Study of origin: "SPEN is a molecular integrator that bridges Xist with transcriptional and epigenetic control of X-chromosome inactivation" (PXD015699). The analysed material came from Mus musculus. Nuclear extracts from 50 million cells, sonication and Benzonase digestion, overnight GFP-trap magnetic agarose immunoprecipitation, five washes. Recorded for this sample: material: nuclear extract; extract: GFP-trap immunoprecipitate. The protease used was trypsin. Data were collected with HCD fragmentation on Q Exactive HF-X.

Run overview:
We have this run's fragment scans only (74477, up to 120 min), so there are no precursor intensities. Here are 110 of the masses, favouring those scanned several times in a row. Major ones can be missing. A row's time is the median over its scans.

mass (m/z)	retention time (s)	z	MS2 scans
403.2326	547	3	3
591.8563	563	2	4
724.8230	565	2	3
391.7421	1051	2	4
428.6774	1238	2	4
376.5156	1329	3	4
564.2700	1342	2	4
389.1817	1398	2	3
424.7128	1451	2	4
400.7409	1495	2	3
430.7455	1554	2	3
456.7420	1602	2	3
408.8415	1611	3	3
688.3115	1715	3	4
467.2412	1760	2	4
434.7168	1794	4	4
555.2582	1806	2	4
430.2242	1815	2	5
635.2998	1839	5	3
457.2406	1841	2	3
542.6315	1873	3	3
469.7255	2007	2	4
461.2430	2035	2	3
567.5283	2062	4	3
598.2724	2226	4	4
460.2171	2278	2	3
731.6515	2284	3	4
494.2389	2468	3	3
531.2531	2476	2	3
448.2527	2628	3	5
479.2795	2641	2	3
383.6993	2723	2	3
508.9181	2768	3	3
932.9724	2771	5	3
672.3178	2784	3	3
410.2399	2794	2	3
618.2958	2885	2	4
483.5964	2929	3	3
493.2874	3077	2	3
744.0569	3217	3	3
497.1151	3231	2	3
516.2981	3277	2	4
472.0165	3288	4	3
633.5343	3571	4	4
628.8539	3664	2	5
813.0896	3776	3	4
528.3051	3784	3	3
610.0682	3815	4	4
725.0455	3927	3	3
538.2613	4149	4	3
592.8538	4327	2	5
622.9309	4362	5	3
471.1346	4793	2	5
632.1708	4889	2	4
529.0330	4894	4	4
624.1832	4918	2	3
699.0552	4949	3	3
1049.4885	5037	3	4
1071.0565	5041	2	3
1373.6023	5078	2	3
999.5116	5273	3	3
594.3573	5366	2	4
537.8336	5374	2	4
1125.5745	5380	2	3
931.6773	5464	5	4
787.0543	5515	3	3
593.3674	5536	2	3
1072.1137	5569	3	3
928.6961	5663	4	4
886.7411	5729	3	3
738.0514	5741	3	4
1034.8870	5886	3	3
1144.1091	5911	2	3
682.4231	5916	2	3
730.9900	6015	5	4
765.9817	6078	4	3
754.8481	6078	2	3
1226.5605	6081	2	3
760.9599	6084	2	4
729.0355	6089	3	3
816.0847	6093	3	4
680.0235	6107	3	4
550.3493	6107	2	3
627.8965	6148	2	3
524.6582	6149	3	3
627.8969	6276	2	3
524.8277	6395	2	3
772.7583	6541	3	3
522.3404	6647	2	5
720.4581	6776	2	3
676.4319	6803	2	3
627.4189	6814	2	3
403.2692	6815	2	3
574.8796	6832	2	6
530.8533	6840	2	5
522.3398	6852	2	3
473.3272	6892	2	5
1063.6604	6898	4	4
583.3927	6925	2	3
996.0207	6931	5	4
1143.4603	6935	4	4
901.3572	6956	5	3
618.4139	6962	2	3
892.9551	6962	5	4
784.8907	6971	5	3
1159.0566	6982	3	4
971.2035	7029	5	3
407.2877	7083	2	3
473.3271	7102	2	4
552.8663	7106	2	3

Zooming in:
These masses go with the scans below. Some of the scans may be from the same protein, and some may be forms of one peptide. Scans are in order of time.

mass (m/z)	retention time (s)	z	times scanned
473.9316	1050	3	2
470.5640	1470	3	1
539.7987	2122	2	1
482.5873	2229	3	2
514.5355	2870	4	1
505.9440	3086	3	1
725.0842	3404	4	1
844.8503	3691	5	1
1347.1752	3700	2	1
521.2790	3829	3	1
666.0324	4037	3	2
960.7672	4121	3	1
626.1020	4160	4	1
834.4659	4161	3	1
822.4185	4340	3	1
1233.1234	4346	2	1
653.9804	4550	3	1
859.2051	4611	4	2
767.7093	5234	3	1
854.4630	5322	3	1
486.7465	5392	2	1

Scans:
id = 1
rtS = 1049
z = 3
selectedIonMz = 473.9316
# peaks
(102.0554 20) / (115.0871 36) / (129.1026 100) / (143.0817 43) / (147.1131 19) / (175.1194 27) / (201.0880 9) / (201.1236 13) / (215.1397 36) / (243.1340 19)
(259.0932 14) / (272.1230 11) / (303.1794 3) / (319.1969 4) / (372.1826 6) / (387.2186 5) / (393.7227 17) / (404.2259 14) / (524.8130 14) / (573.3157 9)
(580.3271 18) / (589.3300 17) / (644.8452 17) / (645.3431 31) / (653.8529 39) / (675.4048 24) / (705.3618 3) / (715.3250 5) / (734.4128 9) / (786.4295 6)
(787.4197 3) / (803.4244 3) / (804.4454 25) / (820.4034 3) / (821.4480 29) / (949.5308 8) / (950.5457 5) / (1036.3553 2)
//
Assignments:
m/z 175.1194: y(1) +R
m/z 303.1794: y(2) +Q
m/z 404.2259: y(3) +T
m/z 734.4128: y(6) +TTK
m/z 821.4480: y(7) +S
m/z 524.8130: y(9) 2+ +VK
m/z 589.3300: y(10) 2+ +E
m/z 653.8529: y(11) 2+ +E
m/z 243.1340: b(2) +IE
m/z 787.4197: b(7)
m/z 580.3271: y(10)-H2O 2+
m/z 644.8452: y(11)-H2O 2+
m/z 645.3431: y(11)-NH3 2+
m/z 215.1397: a(2)
m/z 259.0932: int(EE)
m/z 102.0554: immonium E
Leading candidate: IEEVKSTTKTQR - very high, 99%

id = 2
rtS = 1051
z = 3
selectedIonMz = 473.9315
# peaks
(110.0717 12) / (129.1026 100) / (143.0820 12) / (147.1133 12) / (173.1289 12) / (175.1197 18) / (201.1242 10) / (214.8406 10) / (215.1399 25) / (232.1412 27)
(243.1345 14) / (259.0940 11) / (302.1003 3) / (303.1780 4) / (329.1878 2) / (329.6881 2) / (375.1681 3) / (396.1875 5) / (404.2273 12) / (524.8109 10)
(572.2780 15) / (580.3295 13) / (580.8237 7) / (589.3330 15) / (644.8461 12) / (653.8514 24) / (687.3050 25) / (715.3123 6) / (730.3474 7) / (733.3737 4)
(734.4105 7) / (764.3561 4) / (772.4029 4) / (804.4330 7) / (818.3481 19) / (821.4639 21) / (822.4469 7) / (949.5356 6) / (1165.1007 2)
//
Same precursor as scan 1 and at about the same time. Shared peaks include scan 1's b(2), y(1), y(2), y(3), y(6), y(9) 2+, y(10) 2+ and y(11) 2+.
Assignments:
m/z 175.1197: y(1) +R
m/z 303.1780: y(2) +Q
m/z 404.2273: y(3) +T
m/z 734.4105: y(6) +TTK
m/z 949.5356: y(8) +KS
m/z 524.8109: y(9) 2+ +V
m/z 589.3330: y(10) 2+ +E
m/z 653.8514: y(11) 2+ +E
m/z 243.1345: b(2) +IE
m/z 804.4330: y(7)-NH3
m/z 580.3295: y(10)-H2O 2+
m/z 580.8237: y(10)-NH3 2+
m/z 644.8461: y(11)-H2O 2+
m/z 215.1399: a(2)
Leading candidate: IEEVKSTTKTQR - very high, 99%
Further peaks fit a co-eluting peptide: KMDGAPDGR (2+, m/z 473.72): y(2) 232.1412, b(3) 375.1681, y(6) 572.2780, y(7) 687.3050, b(7) 715.3123, y(8) 818.3481

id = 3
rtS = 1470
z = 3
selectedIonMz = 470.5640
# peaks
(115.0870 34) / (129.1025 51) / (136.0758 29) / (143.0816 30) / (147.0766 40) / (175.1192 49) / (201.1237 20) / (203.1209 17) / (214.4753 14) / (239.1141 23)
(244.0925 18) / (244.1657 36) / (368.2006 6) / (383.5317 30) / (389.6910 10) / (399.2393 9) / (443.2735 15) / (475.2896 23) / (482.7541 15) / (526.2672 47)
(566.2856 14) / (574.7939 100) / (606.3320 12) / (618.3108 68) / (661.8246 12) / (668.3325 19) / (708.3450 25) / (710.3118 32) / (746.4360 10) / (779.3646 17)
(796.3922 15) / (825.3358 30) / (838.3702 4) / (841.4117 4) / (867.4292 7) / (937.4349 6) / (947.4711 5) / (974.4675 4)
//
Assignments:
m/z 175.1192: y(1) +R
m/z 482.7541: y(8) 2+
m/z 526.2672: y(9) 2+ +S
m/z 574.7939: y(10) 2+ +P
m/z 383.5317: y(10) 3+
m/z 618.3108: y(11) 2+ +S
m/z 661.8246: y(12) 2+ +S
m/z 947.4711: y(8)-NH3
m/z 566.2856: y(10)-NH3 2+
m/z 244.0925: b(3)-H2O
m/z 147.0766: a(2)
m/z 115.0870: int(AA-CO)
m/z 143.0816: int(AA)
Leading candidate: SSSPSSQREFAAR - very high, 99%

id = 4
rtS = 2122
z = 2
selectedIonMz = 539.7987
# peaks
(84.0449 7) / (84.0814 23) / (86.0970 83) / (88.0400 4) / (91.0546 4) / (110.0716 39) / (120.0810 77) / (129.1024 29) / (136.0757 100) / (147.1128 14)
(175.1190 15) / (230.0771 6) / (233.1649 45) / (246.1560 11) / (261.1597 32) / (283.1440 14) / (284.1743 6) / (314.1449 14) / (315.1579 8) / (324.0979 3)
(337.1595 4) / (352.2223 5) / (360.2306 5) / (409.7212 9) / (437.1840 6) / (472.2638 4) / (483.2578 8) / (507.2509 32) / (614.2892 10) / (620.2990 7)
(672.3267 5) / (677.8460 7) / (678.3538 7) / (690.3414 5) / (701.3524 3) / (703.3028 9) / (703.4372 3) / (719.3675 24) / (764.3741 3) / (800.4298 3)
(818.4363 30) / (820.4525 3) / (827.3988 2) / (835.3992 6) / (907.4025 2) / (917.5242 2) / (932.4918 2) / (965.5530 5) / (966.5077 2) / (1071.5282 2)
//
Assignments:
m/z 147.1128: y(1) +K
m/z 620.2990: y(5)
m/z 719.3675: y(6) +V
m/z 818.4363: y(7) +V
m/z 409.7212: y(7) 2+
m/z 483.2578: y(8) 2+ +F
m/z 261.1597: b(2) +LF
m/z 360.2306: b(3) +V
m/z 932.4918: b(8)
m/z 129.1024: y(1)-H2O
m/z 701.3524: y(6)-H2O
m/z 800.4298: b(7)-NH3
m/z 233.1649: a(2)
m/z 84.0814: immonium K-NH3
m/z 86.0970: immonium L/I
m/z 88.0400: immonium D
m/z 120.0810: immonium F
Leading candidate: LFVVDRSDK - very high, 98%

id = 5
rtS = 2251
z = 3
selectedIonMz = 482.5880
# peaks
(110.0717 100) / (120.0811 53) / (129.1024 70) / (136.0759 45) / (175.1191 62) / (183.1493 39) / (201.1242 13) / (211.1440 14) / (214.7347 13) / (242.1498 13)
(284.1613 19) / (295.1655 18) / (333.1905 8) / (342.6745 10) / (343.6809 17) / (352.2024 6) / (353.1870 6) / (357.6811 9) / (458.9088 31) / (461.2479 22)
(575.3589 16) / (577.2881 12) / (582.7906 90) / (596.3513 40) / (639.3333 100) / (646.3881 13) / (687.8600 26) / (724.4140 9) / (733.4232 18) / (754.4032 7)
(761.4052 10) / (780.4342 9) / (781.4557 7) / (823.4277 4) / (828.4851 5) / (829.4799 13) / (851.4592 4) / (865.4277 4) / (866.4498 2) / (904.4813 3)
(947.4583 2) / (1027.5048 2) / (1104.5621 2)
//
Assignments:
m/z 175.1191: y(1) +R
m/z 333.1905: y(3) +GT
m/z 461.2479: y(8) 2+
m/z 582.7906: y(10) 2+ +NE
m/z 639.3333: y(11) 2+ +L
m/z 687.8600: y(12) 2+ +P
m/z 458.9088: y(12) 3+
m/z 577.2881: b(11)-NH3 2+
m/z 120.0811: immonium F
Leading candidate: APLNEGREFVGTR - high, 90%

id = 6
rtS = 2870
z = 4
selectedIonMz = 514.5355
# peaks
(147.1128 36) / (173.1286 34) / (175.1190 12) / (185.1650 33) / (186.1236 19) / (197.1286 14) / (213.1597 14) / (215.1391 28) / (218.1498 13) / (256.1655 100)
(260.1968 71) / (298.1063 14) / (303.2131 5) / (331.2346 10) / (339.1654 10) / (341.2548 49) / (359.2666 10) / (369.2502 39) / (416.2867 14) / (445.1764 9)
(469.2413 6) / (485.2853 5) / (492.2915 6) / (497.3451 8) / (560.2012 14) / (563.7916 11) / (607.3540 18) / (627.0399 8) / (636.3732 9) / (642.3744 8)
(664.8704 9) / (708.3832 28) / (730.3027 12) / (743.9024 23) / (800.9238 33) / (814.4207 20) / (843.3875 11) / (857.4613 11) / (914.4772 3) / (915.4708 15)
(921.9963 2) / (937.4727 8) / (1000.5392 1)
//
Assignments:
m/z 147.1128: y(1) +K
m/z 607.3540: y(10) 2+
m/z 664.8704: y(11) 2+ +D
m/z 708.3832: y(12) 2+ +S
m/z 743.9024: y(13) 2+ +A
m/z 800.9238: y(14) 2+ +N
m/z 857.4613: y(15) 2+ +L
m/z 213.1597: b(2) +VL
m/z 185.1650: a(2)
Leading candidate: VLELNASDERGIQVVREK - high, 90%

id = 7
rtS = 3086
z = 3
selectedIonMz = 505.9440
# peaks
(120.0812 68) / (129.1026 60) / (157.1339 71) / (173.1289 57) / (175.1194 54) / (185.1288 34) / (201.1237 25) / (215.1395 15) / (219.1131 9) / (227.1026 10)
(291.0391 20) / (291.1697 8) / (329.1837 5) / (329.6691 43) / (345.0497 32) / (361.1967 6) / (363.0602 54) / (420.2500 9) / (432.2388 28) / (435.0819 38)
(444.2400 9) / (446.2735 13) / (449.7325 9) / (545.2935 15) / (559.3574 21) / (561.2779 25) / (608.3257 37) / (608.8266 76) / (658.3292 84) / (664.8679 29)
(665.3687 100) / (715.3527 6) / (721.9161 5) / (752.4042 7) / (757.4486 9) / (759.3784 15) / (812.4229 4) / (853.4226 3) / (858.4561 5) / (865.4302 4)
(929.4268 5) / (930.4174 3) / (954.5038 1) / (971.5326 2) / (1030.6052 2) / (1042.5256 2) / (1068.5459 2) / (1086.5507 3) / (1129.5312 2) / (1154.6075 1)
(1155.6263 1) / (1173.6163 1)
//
Assignments:
m/z 175.1194: y(1) +R
m/z 361.1967: y(2) +W
m/z 432.2388: y(3) +A
m/z 561.2779: y(4) +E
m/z 658.3292: y(5) +P
m/z 329.6691: y(5) 2+
m/z 759.3784: y(6) +T
m/z 858.4561: y(7) +V
m/z 971.5326: y(8) +I
m/z 1086.5507: y(9) +D
m/z 215.1395: b(2) +IT
m/z 545.2935: b(5) +SKD
m/z 757.4486: b(7) +IV
m/z 1155.6263: b(11)
m/z 954.5038: y(8)-NH3
m/z 1068.5459: y(9)-H2O
Leading candidate: ITSKDIVTPEAWR - very high, 99%

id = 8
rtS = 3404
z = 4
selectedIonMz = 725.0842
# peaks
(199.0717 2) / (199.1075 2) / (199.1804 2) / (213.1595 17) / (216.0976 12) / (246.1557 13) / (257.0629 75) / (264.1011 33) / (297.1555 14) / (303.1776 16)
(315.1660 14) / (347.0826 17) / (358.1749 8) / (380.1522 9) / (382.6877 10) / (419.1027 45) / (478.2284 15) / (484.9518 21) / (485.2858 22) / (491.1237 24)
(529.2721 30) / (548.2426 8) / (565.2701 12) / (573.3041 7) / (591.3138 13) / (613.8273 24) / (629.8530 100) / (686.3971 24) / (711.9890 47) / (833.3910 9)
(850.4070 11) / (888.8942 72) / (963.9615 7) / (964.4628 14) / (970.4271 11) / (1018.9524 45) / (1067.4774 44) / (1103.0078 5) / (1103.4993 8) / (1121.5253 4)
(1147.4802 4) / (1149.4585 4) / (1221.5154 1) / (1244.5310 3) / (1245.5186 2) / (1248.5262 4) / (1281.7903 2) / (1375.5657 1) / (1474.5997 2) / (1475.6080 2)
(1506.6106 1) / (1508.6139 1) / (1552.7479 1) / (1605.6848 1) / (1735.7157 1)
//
Assignments:
m/z 303.1776: y(2) +QR
m/z 529.2721: y(4) +PE
m/z 1221.5154: y(10)
m/z 888.8942: y(15) 2+
m/z 970.4271: y(16) 2+ +Y
m/z 1018.9524: y(17) 2+ +P
m/z 1067.4774: y(18) 2+ +P
m/z 711.9890: y(18) 3+
m/z 565.2701: b(7)
m/z 1605.6848: y(13)-NH3
m/z 380.1522: b(5)-NH3
m/z 548.2426: b(7)-NH3
m/z 297.1555: int(PAQ)
m/z 358.1749: int(PPY)
Leading candidate: QGPGGPAQAPPYPGMNRTDDMMVPEQR - high, 90%

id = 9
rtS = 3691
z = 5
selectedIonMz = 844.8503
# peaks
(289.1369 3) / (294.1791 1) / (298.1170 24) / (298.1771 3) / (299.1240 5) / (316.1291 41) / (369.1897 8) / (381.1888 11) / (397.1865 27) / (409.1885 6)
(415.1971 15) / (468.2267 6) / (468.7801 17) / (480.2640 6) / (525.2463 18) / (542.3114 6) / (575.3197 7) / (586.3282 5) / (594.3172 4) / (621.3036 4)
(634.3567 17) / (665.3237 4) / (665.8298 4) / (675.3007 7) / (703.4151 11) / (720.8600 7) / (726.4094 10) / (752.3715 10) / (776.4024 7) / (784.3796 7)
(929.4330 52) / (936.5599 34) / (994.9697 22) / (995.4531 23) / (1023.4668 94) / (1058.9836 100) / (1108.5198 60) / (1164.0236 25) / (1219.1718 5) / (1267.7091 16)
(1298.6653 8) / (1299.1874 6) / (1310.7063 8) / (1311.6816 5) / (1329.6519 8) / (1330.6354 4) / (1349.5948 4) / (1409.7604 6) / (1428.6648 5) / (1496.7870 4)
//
Assignments:
m/z 726.4094: y(6)
m/z 936.5599: y(8) +PL
m/z 468.7801: y(8) 2+
m/z 542.3114: y(9) 2+ +F
m/z 1267.7091: y(11) +PS
m/z 634.3567: y(11) 2+
m/z 1298.6653: y(23) 2+
m/z 1310.7063: b(13)
m/z 1409.7604: b(14) +V
m/z 1496.7870: b(15) +S
Leading candidate: SVVSHSLTTLGVEVSKPPPQHDKIEASEPSFPLHESILK - low, 60% or anything else - low, 40%

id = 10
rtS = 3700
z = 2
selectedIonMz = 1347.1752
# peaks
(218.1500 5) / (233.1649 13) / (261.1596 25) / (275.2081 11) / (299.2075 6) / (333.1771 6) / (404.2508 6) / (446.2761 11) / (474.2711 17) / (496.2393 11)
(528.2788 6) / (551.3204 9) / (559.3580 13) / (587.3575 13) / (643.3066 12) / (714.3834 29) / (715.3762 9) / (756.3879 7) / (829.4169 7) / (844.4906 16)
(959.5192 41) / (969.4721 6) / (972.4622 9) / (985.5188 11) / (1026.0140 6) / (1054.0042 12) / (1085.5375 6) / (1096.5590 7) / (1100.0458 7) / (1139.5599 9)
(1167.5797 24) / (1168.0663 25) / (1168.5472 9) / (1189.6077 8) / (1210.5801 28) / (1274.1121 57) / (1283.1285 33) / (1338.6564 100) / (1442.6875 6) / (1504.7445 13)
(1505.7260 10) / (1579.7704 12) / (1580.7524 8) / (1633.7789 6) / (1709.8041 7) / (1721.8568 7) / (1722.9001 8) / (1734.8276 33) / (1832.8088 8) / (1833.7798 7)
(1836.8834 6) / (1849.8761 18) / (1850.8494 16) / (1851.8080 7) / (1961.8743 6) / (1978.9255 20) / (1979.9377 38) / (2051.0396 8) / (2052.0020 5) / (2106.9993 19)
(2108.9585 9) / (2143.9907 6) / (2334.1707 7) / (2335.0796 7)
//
Assignments:
m/z 218.1500: y(2) +AK
m/z 333.1771: y(3) +D
m/z 496.2393: y(4) +Y
m/z 643.3066: y(5) +F
m/z 756.3879: y(6) +L
m/z 972.4622: y(8) +SE
m/z 1085.5375: y(9) +I
m/z 1442.6875: y(12) +VEE
m/z 1579.7704: y(13) +H
m/z 1836.8834: y(15) +KE
m/z 528.2788: b(5)
m/z 985.5188: b(9)
m/z 1721.8568: b(15)
m/z 969.4721: b(17) 2+ +SE
m/z 2051.0396: b(18) +L
m/z 1026.0140: b(18) 2+
m/z 1274.1121: b(22) 2+
m/z 1096.5590: b(10)-H2O
m/z 1338.6564: parent-NH3 2+
Leading candidate: INGKDSIEKEHVEEISELFYDAK - very high, 99%

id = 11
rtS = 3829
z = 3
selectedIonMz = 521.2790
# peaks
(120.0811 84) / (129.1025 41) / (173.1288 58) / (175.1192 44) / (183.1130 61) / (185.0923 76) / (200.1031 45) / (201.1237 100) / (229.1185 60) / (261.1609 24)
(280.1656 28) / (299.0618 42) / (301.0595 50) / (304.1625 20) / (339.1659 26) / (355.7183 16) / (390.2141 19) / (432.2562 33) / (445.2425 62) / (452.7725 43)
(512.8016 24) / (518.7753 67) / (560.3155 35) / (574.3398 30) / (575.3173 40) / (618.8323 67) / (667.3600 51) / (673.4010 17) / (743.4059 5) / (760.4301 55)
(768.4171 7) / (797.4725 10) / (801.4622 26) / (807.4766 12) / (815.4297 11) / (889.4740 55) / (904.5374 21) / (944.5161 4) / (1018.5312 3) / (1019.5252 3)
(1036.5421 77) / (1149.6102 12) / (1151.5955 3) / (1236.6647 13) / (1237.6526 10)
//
Assignments:
m/z 175.1192: y(1) +R
m/z 304.1625: y(2) +E
m/z 432.2562: y(3) +K
m/z 560.3155: y(4) +Q
m/z 673.4010: y(5) +L
m/z 760.4301: y(6) +S
m/z 889.4740: y(7) +E
m/z 445.2425: y(7) 2+
m/z 1036.5421: y(8) +F
m/z 518.7753: y(8) 2+
m/z 575.3173: y(9) 2+ +I
m/z 1236.6647: y(10) +S
m/z 618.8323: y(10) 2+
m/z 667.3600: y(11) 2+ +P
m/z 229.1185: b(2) +LD
m/z 743.4059: y(6)-NH3
m/z 1018.5312: y(8)-H2O
m/z 1019.5252: y(8)-NH3
m/z 201.1237: a(2)
m/z 185.0923: int(PS)
m/z 261.1609: int(IF)
m/z 120.0811: immonium F
Leading candidate: LDPSIFESLQKER - very high, 99%

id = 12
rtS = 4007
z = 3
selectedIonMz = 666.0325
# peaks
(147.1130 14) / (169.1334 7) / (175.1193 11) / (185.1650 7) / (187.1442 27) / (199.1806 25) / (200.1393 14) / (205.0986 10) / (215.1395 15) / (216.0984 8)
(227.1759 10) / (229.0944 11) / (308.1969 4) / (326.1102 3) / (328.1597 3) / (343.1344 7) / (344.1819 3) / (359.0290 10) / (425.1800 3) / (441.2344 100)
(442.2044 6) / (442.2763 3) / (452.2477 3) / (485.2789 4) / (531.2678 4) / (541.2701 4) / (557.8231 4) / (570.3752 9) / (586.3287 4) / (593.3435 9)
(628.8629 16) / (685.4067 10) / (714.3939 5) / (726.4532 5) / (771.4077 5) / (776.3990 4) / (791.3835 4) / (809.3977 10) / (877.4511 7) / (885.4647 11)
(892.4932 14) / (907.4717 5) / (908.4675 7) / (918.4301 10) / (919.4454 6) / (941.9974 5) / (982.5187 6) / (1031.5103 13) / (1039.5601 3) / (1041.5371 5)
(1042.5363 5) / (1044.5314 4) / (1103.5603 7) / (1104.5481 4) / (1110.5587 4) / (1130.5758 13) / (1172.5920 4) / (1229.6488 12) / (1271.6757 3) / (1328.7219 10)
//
Assignments: none
Leading candidate: unknown

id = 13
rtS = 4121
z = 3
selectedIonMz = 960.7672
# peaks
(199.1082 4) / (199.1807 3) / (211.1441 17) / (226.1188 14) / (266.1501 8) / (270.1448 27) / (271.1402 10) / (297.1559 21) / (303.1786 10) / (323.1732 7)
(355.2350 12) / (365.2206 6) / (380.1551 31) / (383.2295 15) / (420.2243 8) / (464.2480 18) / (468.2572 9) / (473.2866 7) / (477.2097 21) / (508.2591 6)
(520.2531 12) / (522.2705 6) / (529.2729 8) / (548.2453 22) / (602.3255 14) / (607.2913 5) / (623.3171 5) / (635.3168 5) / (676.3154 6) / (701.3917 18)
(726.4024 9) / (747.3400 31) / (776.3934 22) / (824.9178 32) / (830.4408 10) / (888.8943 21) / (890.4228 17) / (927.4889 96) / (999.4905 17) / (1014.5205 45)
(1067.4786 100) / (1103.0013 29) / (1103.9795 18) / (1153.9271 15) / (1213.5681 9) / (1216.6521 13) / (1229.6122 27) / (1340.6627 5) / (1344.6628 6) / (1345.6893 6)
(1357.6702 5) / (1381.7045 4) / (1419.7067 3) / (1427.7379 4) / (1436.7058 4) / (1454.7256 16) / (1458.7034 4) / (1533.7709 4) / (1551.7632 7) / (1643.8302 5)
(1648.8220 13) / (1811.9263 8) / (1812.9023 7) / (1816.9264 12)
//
Relative to scan 8, the neutral mass is about 17.03 Da lighter. Shared peaks include scan 8's y(2), y(4), y(15) 2+ and y(18) 2+. Shifted by that mass: that scan's b(7) to 548.2453.
Assignments:
m/z 303.1786: y(2) +QR
m/z 529.2729: y(4) +PE
m/z 890.4228: y(7) +MMV
m/z 888.8943: y(15) 2+
m/z 1067.4786: y(18) 2+ +PPY
m/z 1103.0013: y(19) 2+ +A
m/z 380.1551: b(5)
m/z 477.2097: b(6) +P
m/z 548.2453: b(7) +A
m/z 747.3400: b(9) +QA
m/z 520.2531: a(7)
m/z 226.1188: int(GPA)
m/z 266.1501: int(APP)
m/z 271.1402: int(AQA)
m/z 297.1559: int(PAQ)
Leading candidate: [Gln->pyro-Glu]-QGPGGPAQAPPYPGMNRTDDMMVPEQR - high, 90%
Further peaks fit a co-eluting peptide: TAPLPPAGQATTFQMTLNGKPAPPPQSQSPEVEQLGR (4+, m/z 961.25): b(3) 270.1448, b(4) 383.2295, y(4) 473.2866, y(5) 602.3255, y(6) 701.3917, y(7) 830.4408, y(8) 927.4889, y(9) 1014.5205, y(11) 1229.6122, y(12) 1357.6702, b(14) 1381.7045, y(13) 1454.7256, y(15) 1648.8220, y(17) 1816.9264

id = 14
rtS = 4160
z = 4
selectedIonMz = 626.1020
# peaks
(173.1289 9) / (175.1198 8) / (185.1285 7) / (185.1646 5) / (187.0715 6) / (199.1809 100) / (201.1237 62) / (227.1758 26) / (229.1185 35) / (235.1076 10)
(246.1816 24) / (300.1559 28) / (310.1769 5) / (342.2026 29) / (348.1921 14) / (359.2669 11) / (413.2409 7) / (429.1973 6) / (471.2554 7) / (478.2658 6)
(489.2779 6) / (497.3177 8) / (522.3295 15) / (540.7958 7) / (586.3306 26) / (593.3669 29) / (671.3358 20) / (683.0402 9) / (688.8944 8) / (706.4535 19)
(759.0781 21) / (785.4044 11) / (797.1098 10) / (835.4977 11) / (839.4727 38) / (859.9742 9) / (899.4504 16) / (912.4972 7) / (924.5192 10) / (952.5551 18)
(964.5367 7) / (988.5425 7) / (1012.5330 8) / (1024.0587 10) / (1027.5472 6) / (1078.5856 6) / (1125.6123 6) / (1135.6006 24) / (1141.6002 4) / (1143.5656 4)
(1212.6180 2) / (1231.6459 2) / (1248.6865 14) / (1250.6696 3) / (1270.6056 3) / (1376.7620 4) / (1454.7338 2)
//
Assignments:
m/z 246.1816: y(2) +VK
m/z 359.2669: y(3) +L
m/z 522.3295: y(4) +Y
m/z 593.3669: y(5) +A
m/z 706.4535: y(6) +I
m/z 835.4977: y(7) +E
m/z 964.5367: y(8) +E
m/z 1078.5856: y(9) +N
m/z 1135.6006: y(10) +G
m/z 1248.6865: y(11) +I
m/z 688.8944: y(12) 2+ +K
m/z 859.9742: y(15) 2+ +ENV
m/z 988.5425: y(17) 2+ +EK
m/z 1024.0587: y(18) 2+ +A
m/z 683.0402: y(18) 3+
m/z 759.0781: y(20) 3+ +DI
m/z 227.1758: b(2) +LL
m/z 342.2026: b(3) +D
m/z 912.4972: b(8)
m/z 1125.6123: b(10) +NV
m/z 199.1809: a(2)
m/z 185.1285: int(IA)
m/z 201.1237: int(LD-CO)
m/z 229.1185: int(LD)
m/z 235.1076: int(AY)
m/z 300.1559: int(DIA)
m/z 348.1921: int(IAY)
m/z 413.2409: int(LDIA)
m/z 429.1973: int(DIAE)
m/z 471.2554: int(KENV)
Leading candidate: LLDIAEKENVKIGNEEIAYLVK - very high, 99%

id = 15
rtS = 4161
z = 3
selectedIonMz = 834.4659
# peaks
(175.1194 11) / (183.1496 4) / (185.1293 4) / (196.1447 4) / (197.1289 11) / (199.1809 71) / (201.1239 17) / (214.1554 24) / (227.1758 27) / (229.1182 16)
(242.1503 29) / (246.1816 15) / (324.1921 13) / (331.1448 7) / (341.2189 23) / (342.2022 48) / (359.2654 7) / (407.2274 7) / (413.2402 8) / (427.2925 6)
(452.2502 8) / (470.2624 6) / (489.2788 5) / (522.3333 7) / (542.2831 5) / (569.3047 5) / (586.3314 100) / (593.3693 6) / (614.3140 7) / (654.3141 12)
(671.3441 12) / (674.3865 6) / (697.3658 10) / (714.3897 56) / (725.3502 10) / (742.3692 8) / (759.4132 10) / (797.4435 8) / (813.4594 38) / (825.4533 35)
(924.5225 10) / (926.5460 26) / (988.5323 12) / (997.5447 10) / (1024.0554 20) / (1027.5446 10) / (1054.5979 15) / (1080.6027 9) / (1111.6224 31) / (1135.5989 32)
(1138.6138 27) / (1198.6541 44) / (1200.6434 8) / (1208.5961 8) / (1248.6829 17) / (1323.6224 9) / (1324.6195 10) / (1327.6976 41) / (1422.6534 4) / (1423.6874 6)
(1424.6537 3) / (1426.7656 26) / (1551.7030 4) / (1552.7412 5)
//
The same neutral mass as scan 14, in a different charge state and at about the same time. Shared peaks include that scan's y(2), y(3), y(4), y(5), y(10), y(11), y(17) 2+ and y(18) 2+.
Assignments:
m/z 246.1816: y(2) +VK
m/z 359.2654: y(3) +L
m/z 522.3333: y(4) +Y
m/z 593.3693: y(5) +A
m/z 1135.5989: y(10)
m/z 1248.6829: y(11) +I
m/z 988.5323: y(17) 2+
m/z 1024.0554: y(18) 2+ +A
m/z 1080.6027: y(19) 2+ +I
m/z 227.1758: b(2) +LL
m/z 342.2022: b(3) +D
m/z 324.1921: b(3)-H2O
m/z 199.1809: a(2)
m/z 413.2402: int(LDIA)
Leading candidate: LLDIAEKENVKIGNEEIAYLVK - high, 90%

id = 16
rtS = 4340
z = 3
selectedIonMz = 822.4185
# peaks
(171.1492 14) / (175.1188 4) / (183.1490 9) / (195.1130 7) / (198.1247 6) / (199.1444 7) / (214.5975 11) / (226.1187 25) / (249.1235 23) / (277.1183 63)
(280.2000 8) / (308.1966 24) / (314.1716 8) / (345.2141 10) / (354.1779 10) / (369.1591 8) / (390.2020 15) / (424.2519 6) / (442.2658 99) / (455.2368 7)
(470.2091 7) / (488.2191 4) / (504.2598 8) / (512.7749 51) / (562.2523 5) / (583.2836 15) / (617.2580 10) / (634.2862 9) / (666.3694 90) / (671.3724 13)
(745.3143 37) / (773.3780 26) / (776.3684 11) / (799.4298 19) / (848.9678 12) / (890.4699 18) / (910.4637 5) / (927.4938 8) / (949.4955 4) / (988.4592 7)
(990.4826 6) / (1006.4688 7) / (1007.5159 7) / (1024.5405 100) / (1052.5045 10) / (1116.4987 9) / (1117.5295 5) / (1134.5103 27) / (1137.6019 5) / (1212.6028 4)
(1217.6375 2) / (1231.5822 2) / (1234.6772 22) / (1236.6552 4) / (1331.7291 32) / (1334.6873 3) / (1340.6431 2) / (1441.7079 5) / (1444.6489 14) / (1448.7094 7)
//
Assignments:
m/z 345.2141: y(3) +PTK
m/z 442.2658: y(4) +P
m/z 671.3724: y(6) +TQ
m/z 799.4298: y(7) +Q
m/z 927.4938: y(8) +Q
m/z 1024.5405: y(9) +P
m/z 512.7749: y(9) 2+
m/z 1234.6772: y(11) +PL
m/z 1331.7291: y(12) +P
m/z 666.3694: y(12) 2+
m/z 277.1183: b(2) +FE
m/z 390.2020: b(3) +L
m/z 776.3684: b(7)
m/z 1134.5103: b(10) +TEQ
m/z 1441.7079: b(13) +PPL
m/z 424.2519: y(4)-H2O
m/z 910.4637: y(8)-NH3
m/z 1007.5159: y(9)-NH3
m/z 504.2598: y(9)-NH3 2+
m/z 1116.4987: b(10)-H2O
m/z 249.1235: a(2)
m/z 195.1130: int(PP)
m/z 198.1247: int(QP-CO)
m/z 226.1187: int(QP)
m/z 308.1966: int(PPL)
m/z 354.1779: int(PQQ)
m/z 488.2191: int(PMGTT)
m/z 583.2836: int(PQQTQ)
m/z 617.2580: int(PMGTTE)
Leading candidate: FELPMGTTEQPPLPQQTQPPTK - very high, 99%

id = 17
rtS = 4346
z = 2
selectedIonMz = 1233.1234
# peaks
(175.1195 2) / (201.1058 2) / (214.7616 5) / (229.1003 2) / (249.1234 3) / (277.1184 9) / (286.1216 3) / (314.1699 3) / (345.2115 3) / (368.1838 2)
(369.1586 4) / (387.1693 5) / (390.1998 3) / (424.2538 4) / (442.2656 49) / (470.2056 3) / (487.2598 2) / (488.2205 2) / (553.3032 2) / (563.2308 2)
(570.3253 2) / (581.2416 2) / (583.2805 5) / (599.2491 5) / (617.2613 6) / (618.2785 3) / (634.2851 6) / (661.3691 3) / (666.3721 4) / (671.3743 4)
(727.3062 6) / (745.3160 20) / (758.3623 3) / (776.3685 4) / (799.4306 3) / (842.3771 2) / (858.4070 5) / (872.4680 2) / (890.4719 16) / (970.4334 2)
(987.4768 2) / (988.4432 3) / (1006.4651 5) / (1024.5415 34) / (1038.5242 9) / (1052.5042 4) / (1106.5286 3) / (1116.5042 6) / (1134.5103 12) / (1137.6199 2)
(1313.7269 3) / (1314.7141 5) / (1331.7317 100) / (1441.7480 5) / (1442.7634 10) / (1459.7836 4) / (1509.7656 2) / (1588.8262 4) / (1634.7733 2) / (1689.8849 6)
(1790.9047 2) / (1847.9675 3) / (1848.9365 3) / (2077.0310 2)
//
The same neutral mass as scan 16, at another charge and at about the same time. Recurring here: scan 16's b(10), y(3), y(4), y(6), y(7), y(9), y(12) and y(12) 2+.
Assignments:
m/z 345.2115: y(3) +PTK
m/z 442.2656: y(4) +P
m/z 570.3253: y(5) +Q
m/z 671.3743: y(6) +T
m/z 799.4306: y(7) +Q
m/z 1024.5415: y(9) +PQ
m/z 1137.6199: y(10) +L
m/z 1331.7317: y(12) +PP
m/z 666.3721: y(12) 2+
m/z 1459.7836: y(13) +Q
m/z 1588.8262: y(14) +E
m/z 1689.8849: y(15) +T
m/z 1790.9047: y(16) +T
m/z 1847.9675: y(17) +G
m/z 1038.5242: y(19) 2+ +PM
m/z 277.1184: b(2) +FE
m/z 390.1998: b(3) +L
m/z 487.2598: b(4) +P
m/z 776.3685: b(7) +MGT
m/z 1006.4651: b(9) +TE
m/z 1134.5103: b(10) +Q
m/z 424.2538: y(4)-H2O
m/z 553.3032: y(5)-NH3
m/z 1313.7269: y(12)-H2O
m/z 1314.7141: y(12)-NH3
m/z 1442.7634: y(13)-NH3
m/z 758.3623: b(7)-H2O
m/z 988.4432: b(9)-H2O
m/z 1116.5042: b(10)-H2O
m/z 249.1234: a(2)
m/z 201.1058: int(PM-CO)
m/z 229.1003: int(PM)
m/z 286.1216: int(PMG)
m/z 387.1693: int(PMGT)
m/z 488.2205: int(PMGTT)
m/z 583.2805: int(PQQTQ)
m/z 617.2613: int(PMGTTE)
m/z 661.3691: int(PPLPQQ)
Leading candidate: FELPMGTTEQPPLPQQTQPPTK - very high, 99%

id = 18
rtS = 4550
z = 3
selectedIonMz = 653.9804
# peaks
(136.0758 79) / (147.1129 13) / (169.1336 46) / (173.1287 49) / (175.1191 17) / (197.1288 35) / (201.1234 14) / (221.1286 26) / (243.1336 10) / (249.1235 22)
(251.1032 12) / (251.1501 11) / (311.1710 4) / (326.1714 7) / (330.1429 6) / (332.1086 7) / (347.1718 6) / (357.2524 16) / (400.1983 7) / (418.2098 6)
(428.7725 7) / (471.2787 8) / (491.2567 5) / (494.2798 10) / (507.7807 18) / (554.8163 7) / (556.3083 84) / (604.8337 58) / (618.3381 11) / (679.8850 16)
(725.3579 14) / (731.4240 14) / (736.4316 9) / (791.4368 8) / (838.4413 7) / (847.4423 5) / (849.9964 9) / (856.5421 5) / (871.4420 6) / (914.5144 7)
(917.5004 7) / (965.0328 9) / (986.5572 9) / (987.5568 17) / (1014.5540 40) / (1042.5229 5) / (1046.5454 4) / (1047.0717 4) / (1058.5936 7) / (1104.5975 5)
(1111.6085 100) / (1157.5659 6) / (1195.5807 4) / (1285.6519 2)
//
Assignments:
m/z 175.1191: y(1) +R
m/z 491.2567: y(4) +QTS
m/z 725.3579: y(6) +SF
m/z 838.4413: y(7) +L
m/z 1042.5229: y(9) +GF
m/z 1157.5659: y(10) +D
m/z 1285.6519: y(11) +K
Leading candidate: MSPLDMKDGFLSFQTSR - high, 90%

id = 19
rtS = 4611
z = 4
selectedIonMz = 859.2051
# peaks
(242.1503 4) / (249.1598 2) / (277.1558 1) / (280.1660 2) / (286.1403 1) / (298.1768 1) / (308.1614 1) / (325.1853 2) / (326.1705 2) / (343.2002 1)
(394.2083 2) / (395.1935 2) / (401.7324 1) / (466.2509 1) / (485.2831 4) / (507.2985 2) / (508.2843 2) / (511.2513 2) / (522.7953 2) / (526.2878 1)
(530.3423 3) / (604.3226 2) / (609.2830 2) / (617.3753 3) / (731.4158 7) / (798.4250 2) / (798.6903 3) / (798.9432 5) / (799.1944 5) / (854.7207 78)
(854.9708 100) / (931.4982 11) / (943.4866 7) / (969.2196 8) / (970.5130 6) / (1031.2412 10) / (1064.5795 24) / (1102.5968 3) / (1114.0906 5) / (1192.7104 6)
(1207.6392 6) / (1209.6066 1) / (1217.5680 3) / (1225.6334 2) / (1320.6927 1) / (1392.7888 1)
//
Assignments:
m/z 530.3423: y(5)
m/z 617.3753: y(6) +S
m/z 731.4158: y(7) +N
m/z 401.7324: y(8) 2+ +A
m/z 931.4982: y(9) +E
m/z 466.2509: y(9) 2+
m/z 522.7953: y(10) 2+ +I
m/z 1207.6392: y(11) +Y
m/z 604.3226: y(11) 2+
m/z 326.1705: b(3) +LDP
m/z 526.2878: b(5) +SI
m/z 1114.0906: b(20) 2+
m/z 308.1614: b(3)-H2O
m/z 395.1935: b(4)-H2O
m/z 508.2843: b(5)-H2O
m/z 298.1768: a(3)
Leading candidate: LDPSIFESLQKERVEAGDVIYIEANSGAVKR - high, 90%

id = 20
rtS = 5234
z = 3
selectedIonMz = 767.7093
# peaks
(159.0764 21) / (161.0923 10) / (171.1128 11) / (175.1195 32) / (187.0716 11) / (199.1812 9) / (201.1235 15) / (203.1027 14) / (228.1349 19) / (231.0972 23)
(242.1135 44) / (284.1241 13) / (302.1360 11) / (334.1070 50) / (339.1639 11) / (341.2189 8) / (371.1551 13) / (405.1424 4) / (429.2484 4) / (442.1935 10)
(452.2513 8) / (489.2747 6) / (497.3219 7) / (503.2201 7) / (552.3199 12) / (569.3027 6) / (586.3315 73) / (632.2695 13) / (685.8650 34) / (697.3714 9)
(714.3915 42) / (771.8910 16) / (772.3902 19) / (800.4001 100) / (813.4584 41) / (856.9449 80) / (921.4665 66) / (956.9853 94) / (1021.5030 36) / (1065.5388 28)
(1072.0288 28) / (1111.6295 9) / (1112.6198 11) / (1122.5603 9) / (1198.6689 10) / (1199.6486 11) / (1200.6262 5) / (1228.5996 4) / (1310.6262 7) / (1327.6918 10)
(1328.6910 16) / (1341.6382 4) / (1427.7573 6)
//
Assignments:
m/z 175.1195: y(1) +R
m/z 552.3199: y(4) +YIT
m/z 685.8650: y(10) 2+
m/z 771.8910: y(12) 2+ +GD
m/z 800.4001: y(13) 2+ +G
m/z 856.9449: y(14) 2+ +L
m/z 921.4665: y(15) 2+ +E
m/z 956.9853: y(16) 2+ +A
m/z 1021.5030: y(17) 2+ +E
m/z 1072.0288: y(18) 2+ +T
m/z 159.0764: b(2) +SA
m/z 242.1135: b(3)-H2O
m/z 371.1551: b(4)-H2O
m/z 442.1935: b(5)-H2O
m/z 171.1128: int(LG)
m/z 187.0716: int(DA)
m/z 203.1027: int(TE-CO)
m/z 228.1349: int(LGG)
m/z 231.0972: int(TE)
m/z 284.1241: int(ATE-H2O)
m/z 302.1360: int(ATE)
m/z 772.3902: y(12) 2+ 13C
Leading candidate: SATEAELGGDAWRLYEYITR - very high, 99%

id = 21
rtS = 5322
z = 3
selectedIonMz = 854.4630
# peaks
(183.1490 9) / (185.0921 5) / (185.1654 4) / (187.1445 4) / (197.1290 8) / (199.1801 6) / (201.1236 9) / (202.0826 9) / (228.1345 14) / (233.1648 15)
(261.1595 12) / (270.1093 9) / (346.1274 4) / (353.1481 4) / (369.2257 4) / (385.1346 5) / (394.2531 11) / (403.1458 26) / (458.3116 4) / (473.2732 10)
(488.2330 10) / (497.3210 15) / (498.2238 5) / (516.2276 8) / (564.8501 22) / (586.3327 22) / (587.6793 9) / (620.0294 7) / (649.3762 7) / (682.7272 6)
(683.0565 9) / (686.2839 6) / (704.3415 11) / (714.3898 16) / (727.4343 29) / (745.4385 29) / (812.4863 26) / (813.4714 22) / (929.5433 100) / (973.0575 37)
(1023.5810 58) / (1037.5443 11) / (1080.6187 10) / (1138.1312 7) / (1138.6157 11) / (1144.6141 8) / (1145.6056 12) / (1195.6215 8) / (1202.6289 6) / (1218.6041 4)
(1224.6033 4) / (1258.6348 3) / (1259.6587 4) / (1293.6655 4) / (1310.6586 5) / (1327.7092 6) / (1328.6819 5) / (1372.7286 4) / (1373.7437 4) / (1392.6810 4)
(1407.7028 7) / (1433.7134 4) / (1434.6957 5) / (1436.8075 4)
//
Assignments:
m/z 394.2531: y(6) 2+
m/z 564.8501: y(9) 2+ +LLD
m/z 727.4343: y(12) 2+ +PLD
m/z 812.4863: y(14) 2+ +GI
m/z 929.5433: y(16) 2+ +PH
m/z 973.0575: y(17) 2+ +S
m/z 1023.5810: y(18) 2+ +T
m/z 403.1458: b(4)
m/z 516.2276: b(5) +I
m/z 498.2238: b(10) 2+
m/z 270.1093: b(3)-H2O
m/z 385.1346: b(4)-H2O
m/z 488.2330: a(5)
m/z 185.0921: int(SP)
m/z 346.1274: int(TED)
Leading candidate: GTEDITSPHGIPLDLLDRVMIIR - high, 90%

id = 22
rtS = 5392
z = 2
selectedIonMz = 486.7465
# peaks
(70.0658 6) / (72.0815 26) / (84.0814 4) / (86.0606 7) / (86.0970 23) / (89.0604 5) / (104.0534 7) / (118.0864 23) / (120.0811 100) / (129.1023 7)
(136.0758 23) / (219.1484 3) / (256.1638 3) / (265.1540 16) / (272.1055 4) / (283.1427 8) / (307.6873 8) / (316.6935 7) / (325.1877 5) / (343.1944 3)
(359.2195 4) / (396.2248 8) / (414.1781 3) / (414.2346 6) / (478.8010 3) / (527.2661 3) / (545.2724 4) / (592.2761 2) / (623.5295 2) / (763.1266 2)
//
Assignments:
m/z 118.0864: y(1) +V
m/z 265.1540: y(2) +F
m/z 545.2724: b(6)
m/z 272.1055: b(3)-H2O
m/z 527.2661: b(6)-H2O
m/z 256.1638: int(ALA)
m/z 72.0815: immonium V
m/z 86.0970: immonium L/I
m/z 104.0534: immonium M
m/z 120.0811: immonium F
m/z 136.0758: immonium Y
Leading candidate: MSALAAYFV - high, 90%

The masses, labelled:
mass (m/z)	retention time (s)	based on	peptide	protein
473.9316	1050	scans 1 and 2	IEEVKSTTKTQR	Ruvbl1
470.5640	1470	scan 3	SSSPSSQREFAAR	Tmpo
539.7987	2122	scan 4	LFVVDRSDK	Arid1b
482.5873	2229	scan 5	APLNEGREFVGTR	Khnyn
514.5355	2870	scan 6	VLELNASDERGIQVVREK	Rfc4
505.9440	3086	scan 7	ITSKDIVTPEAWR	Arid1b
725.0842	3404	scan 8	QGPGGPAQAPPYPGMNRTDDMMVPEQR	Arid1b
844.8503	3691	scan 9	SVVSHSLTTLGVEVSKPPPQHDKIEASEPSFPLHESILK (uncertain)	Tmpo, if the peptide is right
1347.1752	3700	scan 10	INGKDSIEKEHVEEISELFYDAK	Ruvbl1
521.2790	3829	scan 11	LDPSIFESLQKER	Ruvbl1
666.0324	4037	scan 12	unknown	-
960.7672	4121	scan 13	[Gln->pyro-Glu]-QGPGGPAQAPPYPGMNRTDDMMVPEQR	Arid1b
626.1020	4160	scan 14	LLDIAEKENVKIGNEEIAYLVK	Rfc4
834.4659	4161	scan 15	LLDIAEKENVKIGNEEIAYLVK	Rfc4
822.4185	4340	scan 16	FELPMGTTEQPPLPQQTQPPTK	Cpsf4
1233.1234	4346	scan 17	FELPMGTTEQPPLPQQTQPPTK	Cpsf4
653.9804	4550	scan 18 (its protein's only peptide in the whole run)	MSPLDMKDGFLSFQTSR	Trappc1 (rests on one peptide)
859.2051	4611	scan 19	LDPSIFESLQKERVEAGDVIYIEANSGAVKR	Ruvbl1
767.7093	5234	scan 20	SATEAELGGDAWRLYEYITR	Top3b
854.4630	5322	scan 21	GTEDITSPHGIPLDLLDRVMIIR	Ruvbl1
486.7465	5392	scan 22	MSALAAYFV	Top3b

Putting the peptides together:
- Scans 1, 2, 10, 11, 19 and 21: 5 peptides of RuvB-like 1 (Ruvbl1, P60122). These scans cover residues 3-14, 172-202, 340-362 and 419-441 of its 456 residues.
- Scans 4, 7, 8 and 13: 3 peptides of AT-rich interactive domain-containing protein 1B (Arid1b, E9Q4N7). These scans cover residues 1536-1562, 1683-1695 and 1854-1862 of its 2306 residues.
- Scans 6, 14 and 15: 2 peptides of Replication factor C subunit 4 (Rfc4, Q99J62). These scans cover residues 105-122 and 211-232 of its 364 residues.
- Scans 20 and 22: 2 peptides of DNA topoisomerase 3-beta-1 (Top3b, Q9Z321). These scans cover residues 395-414 and 854-862 of its 862 residues.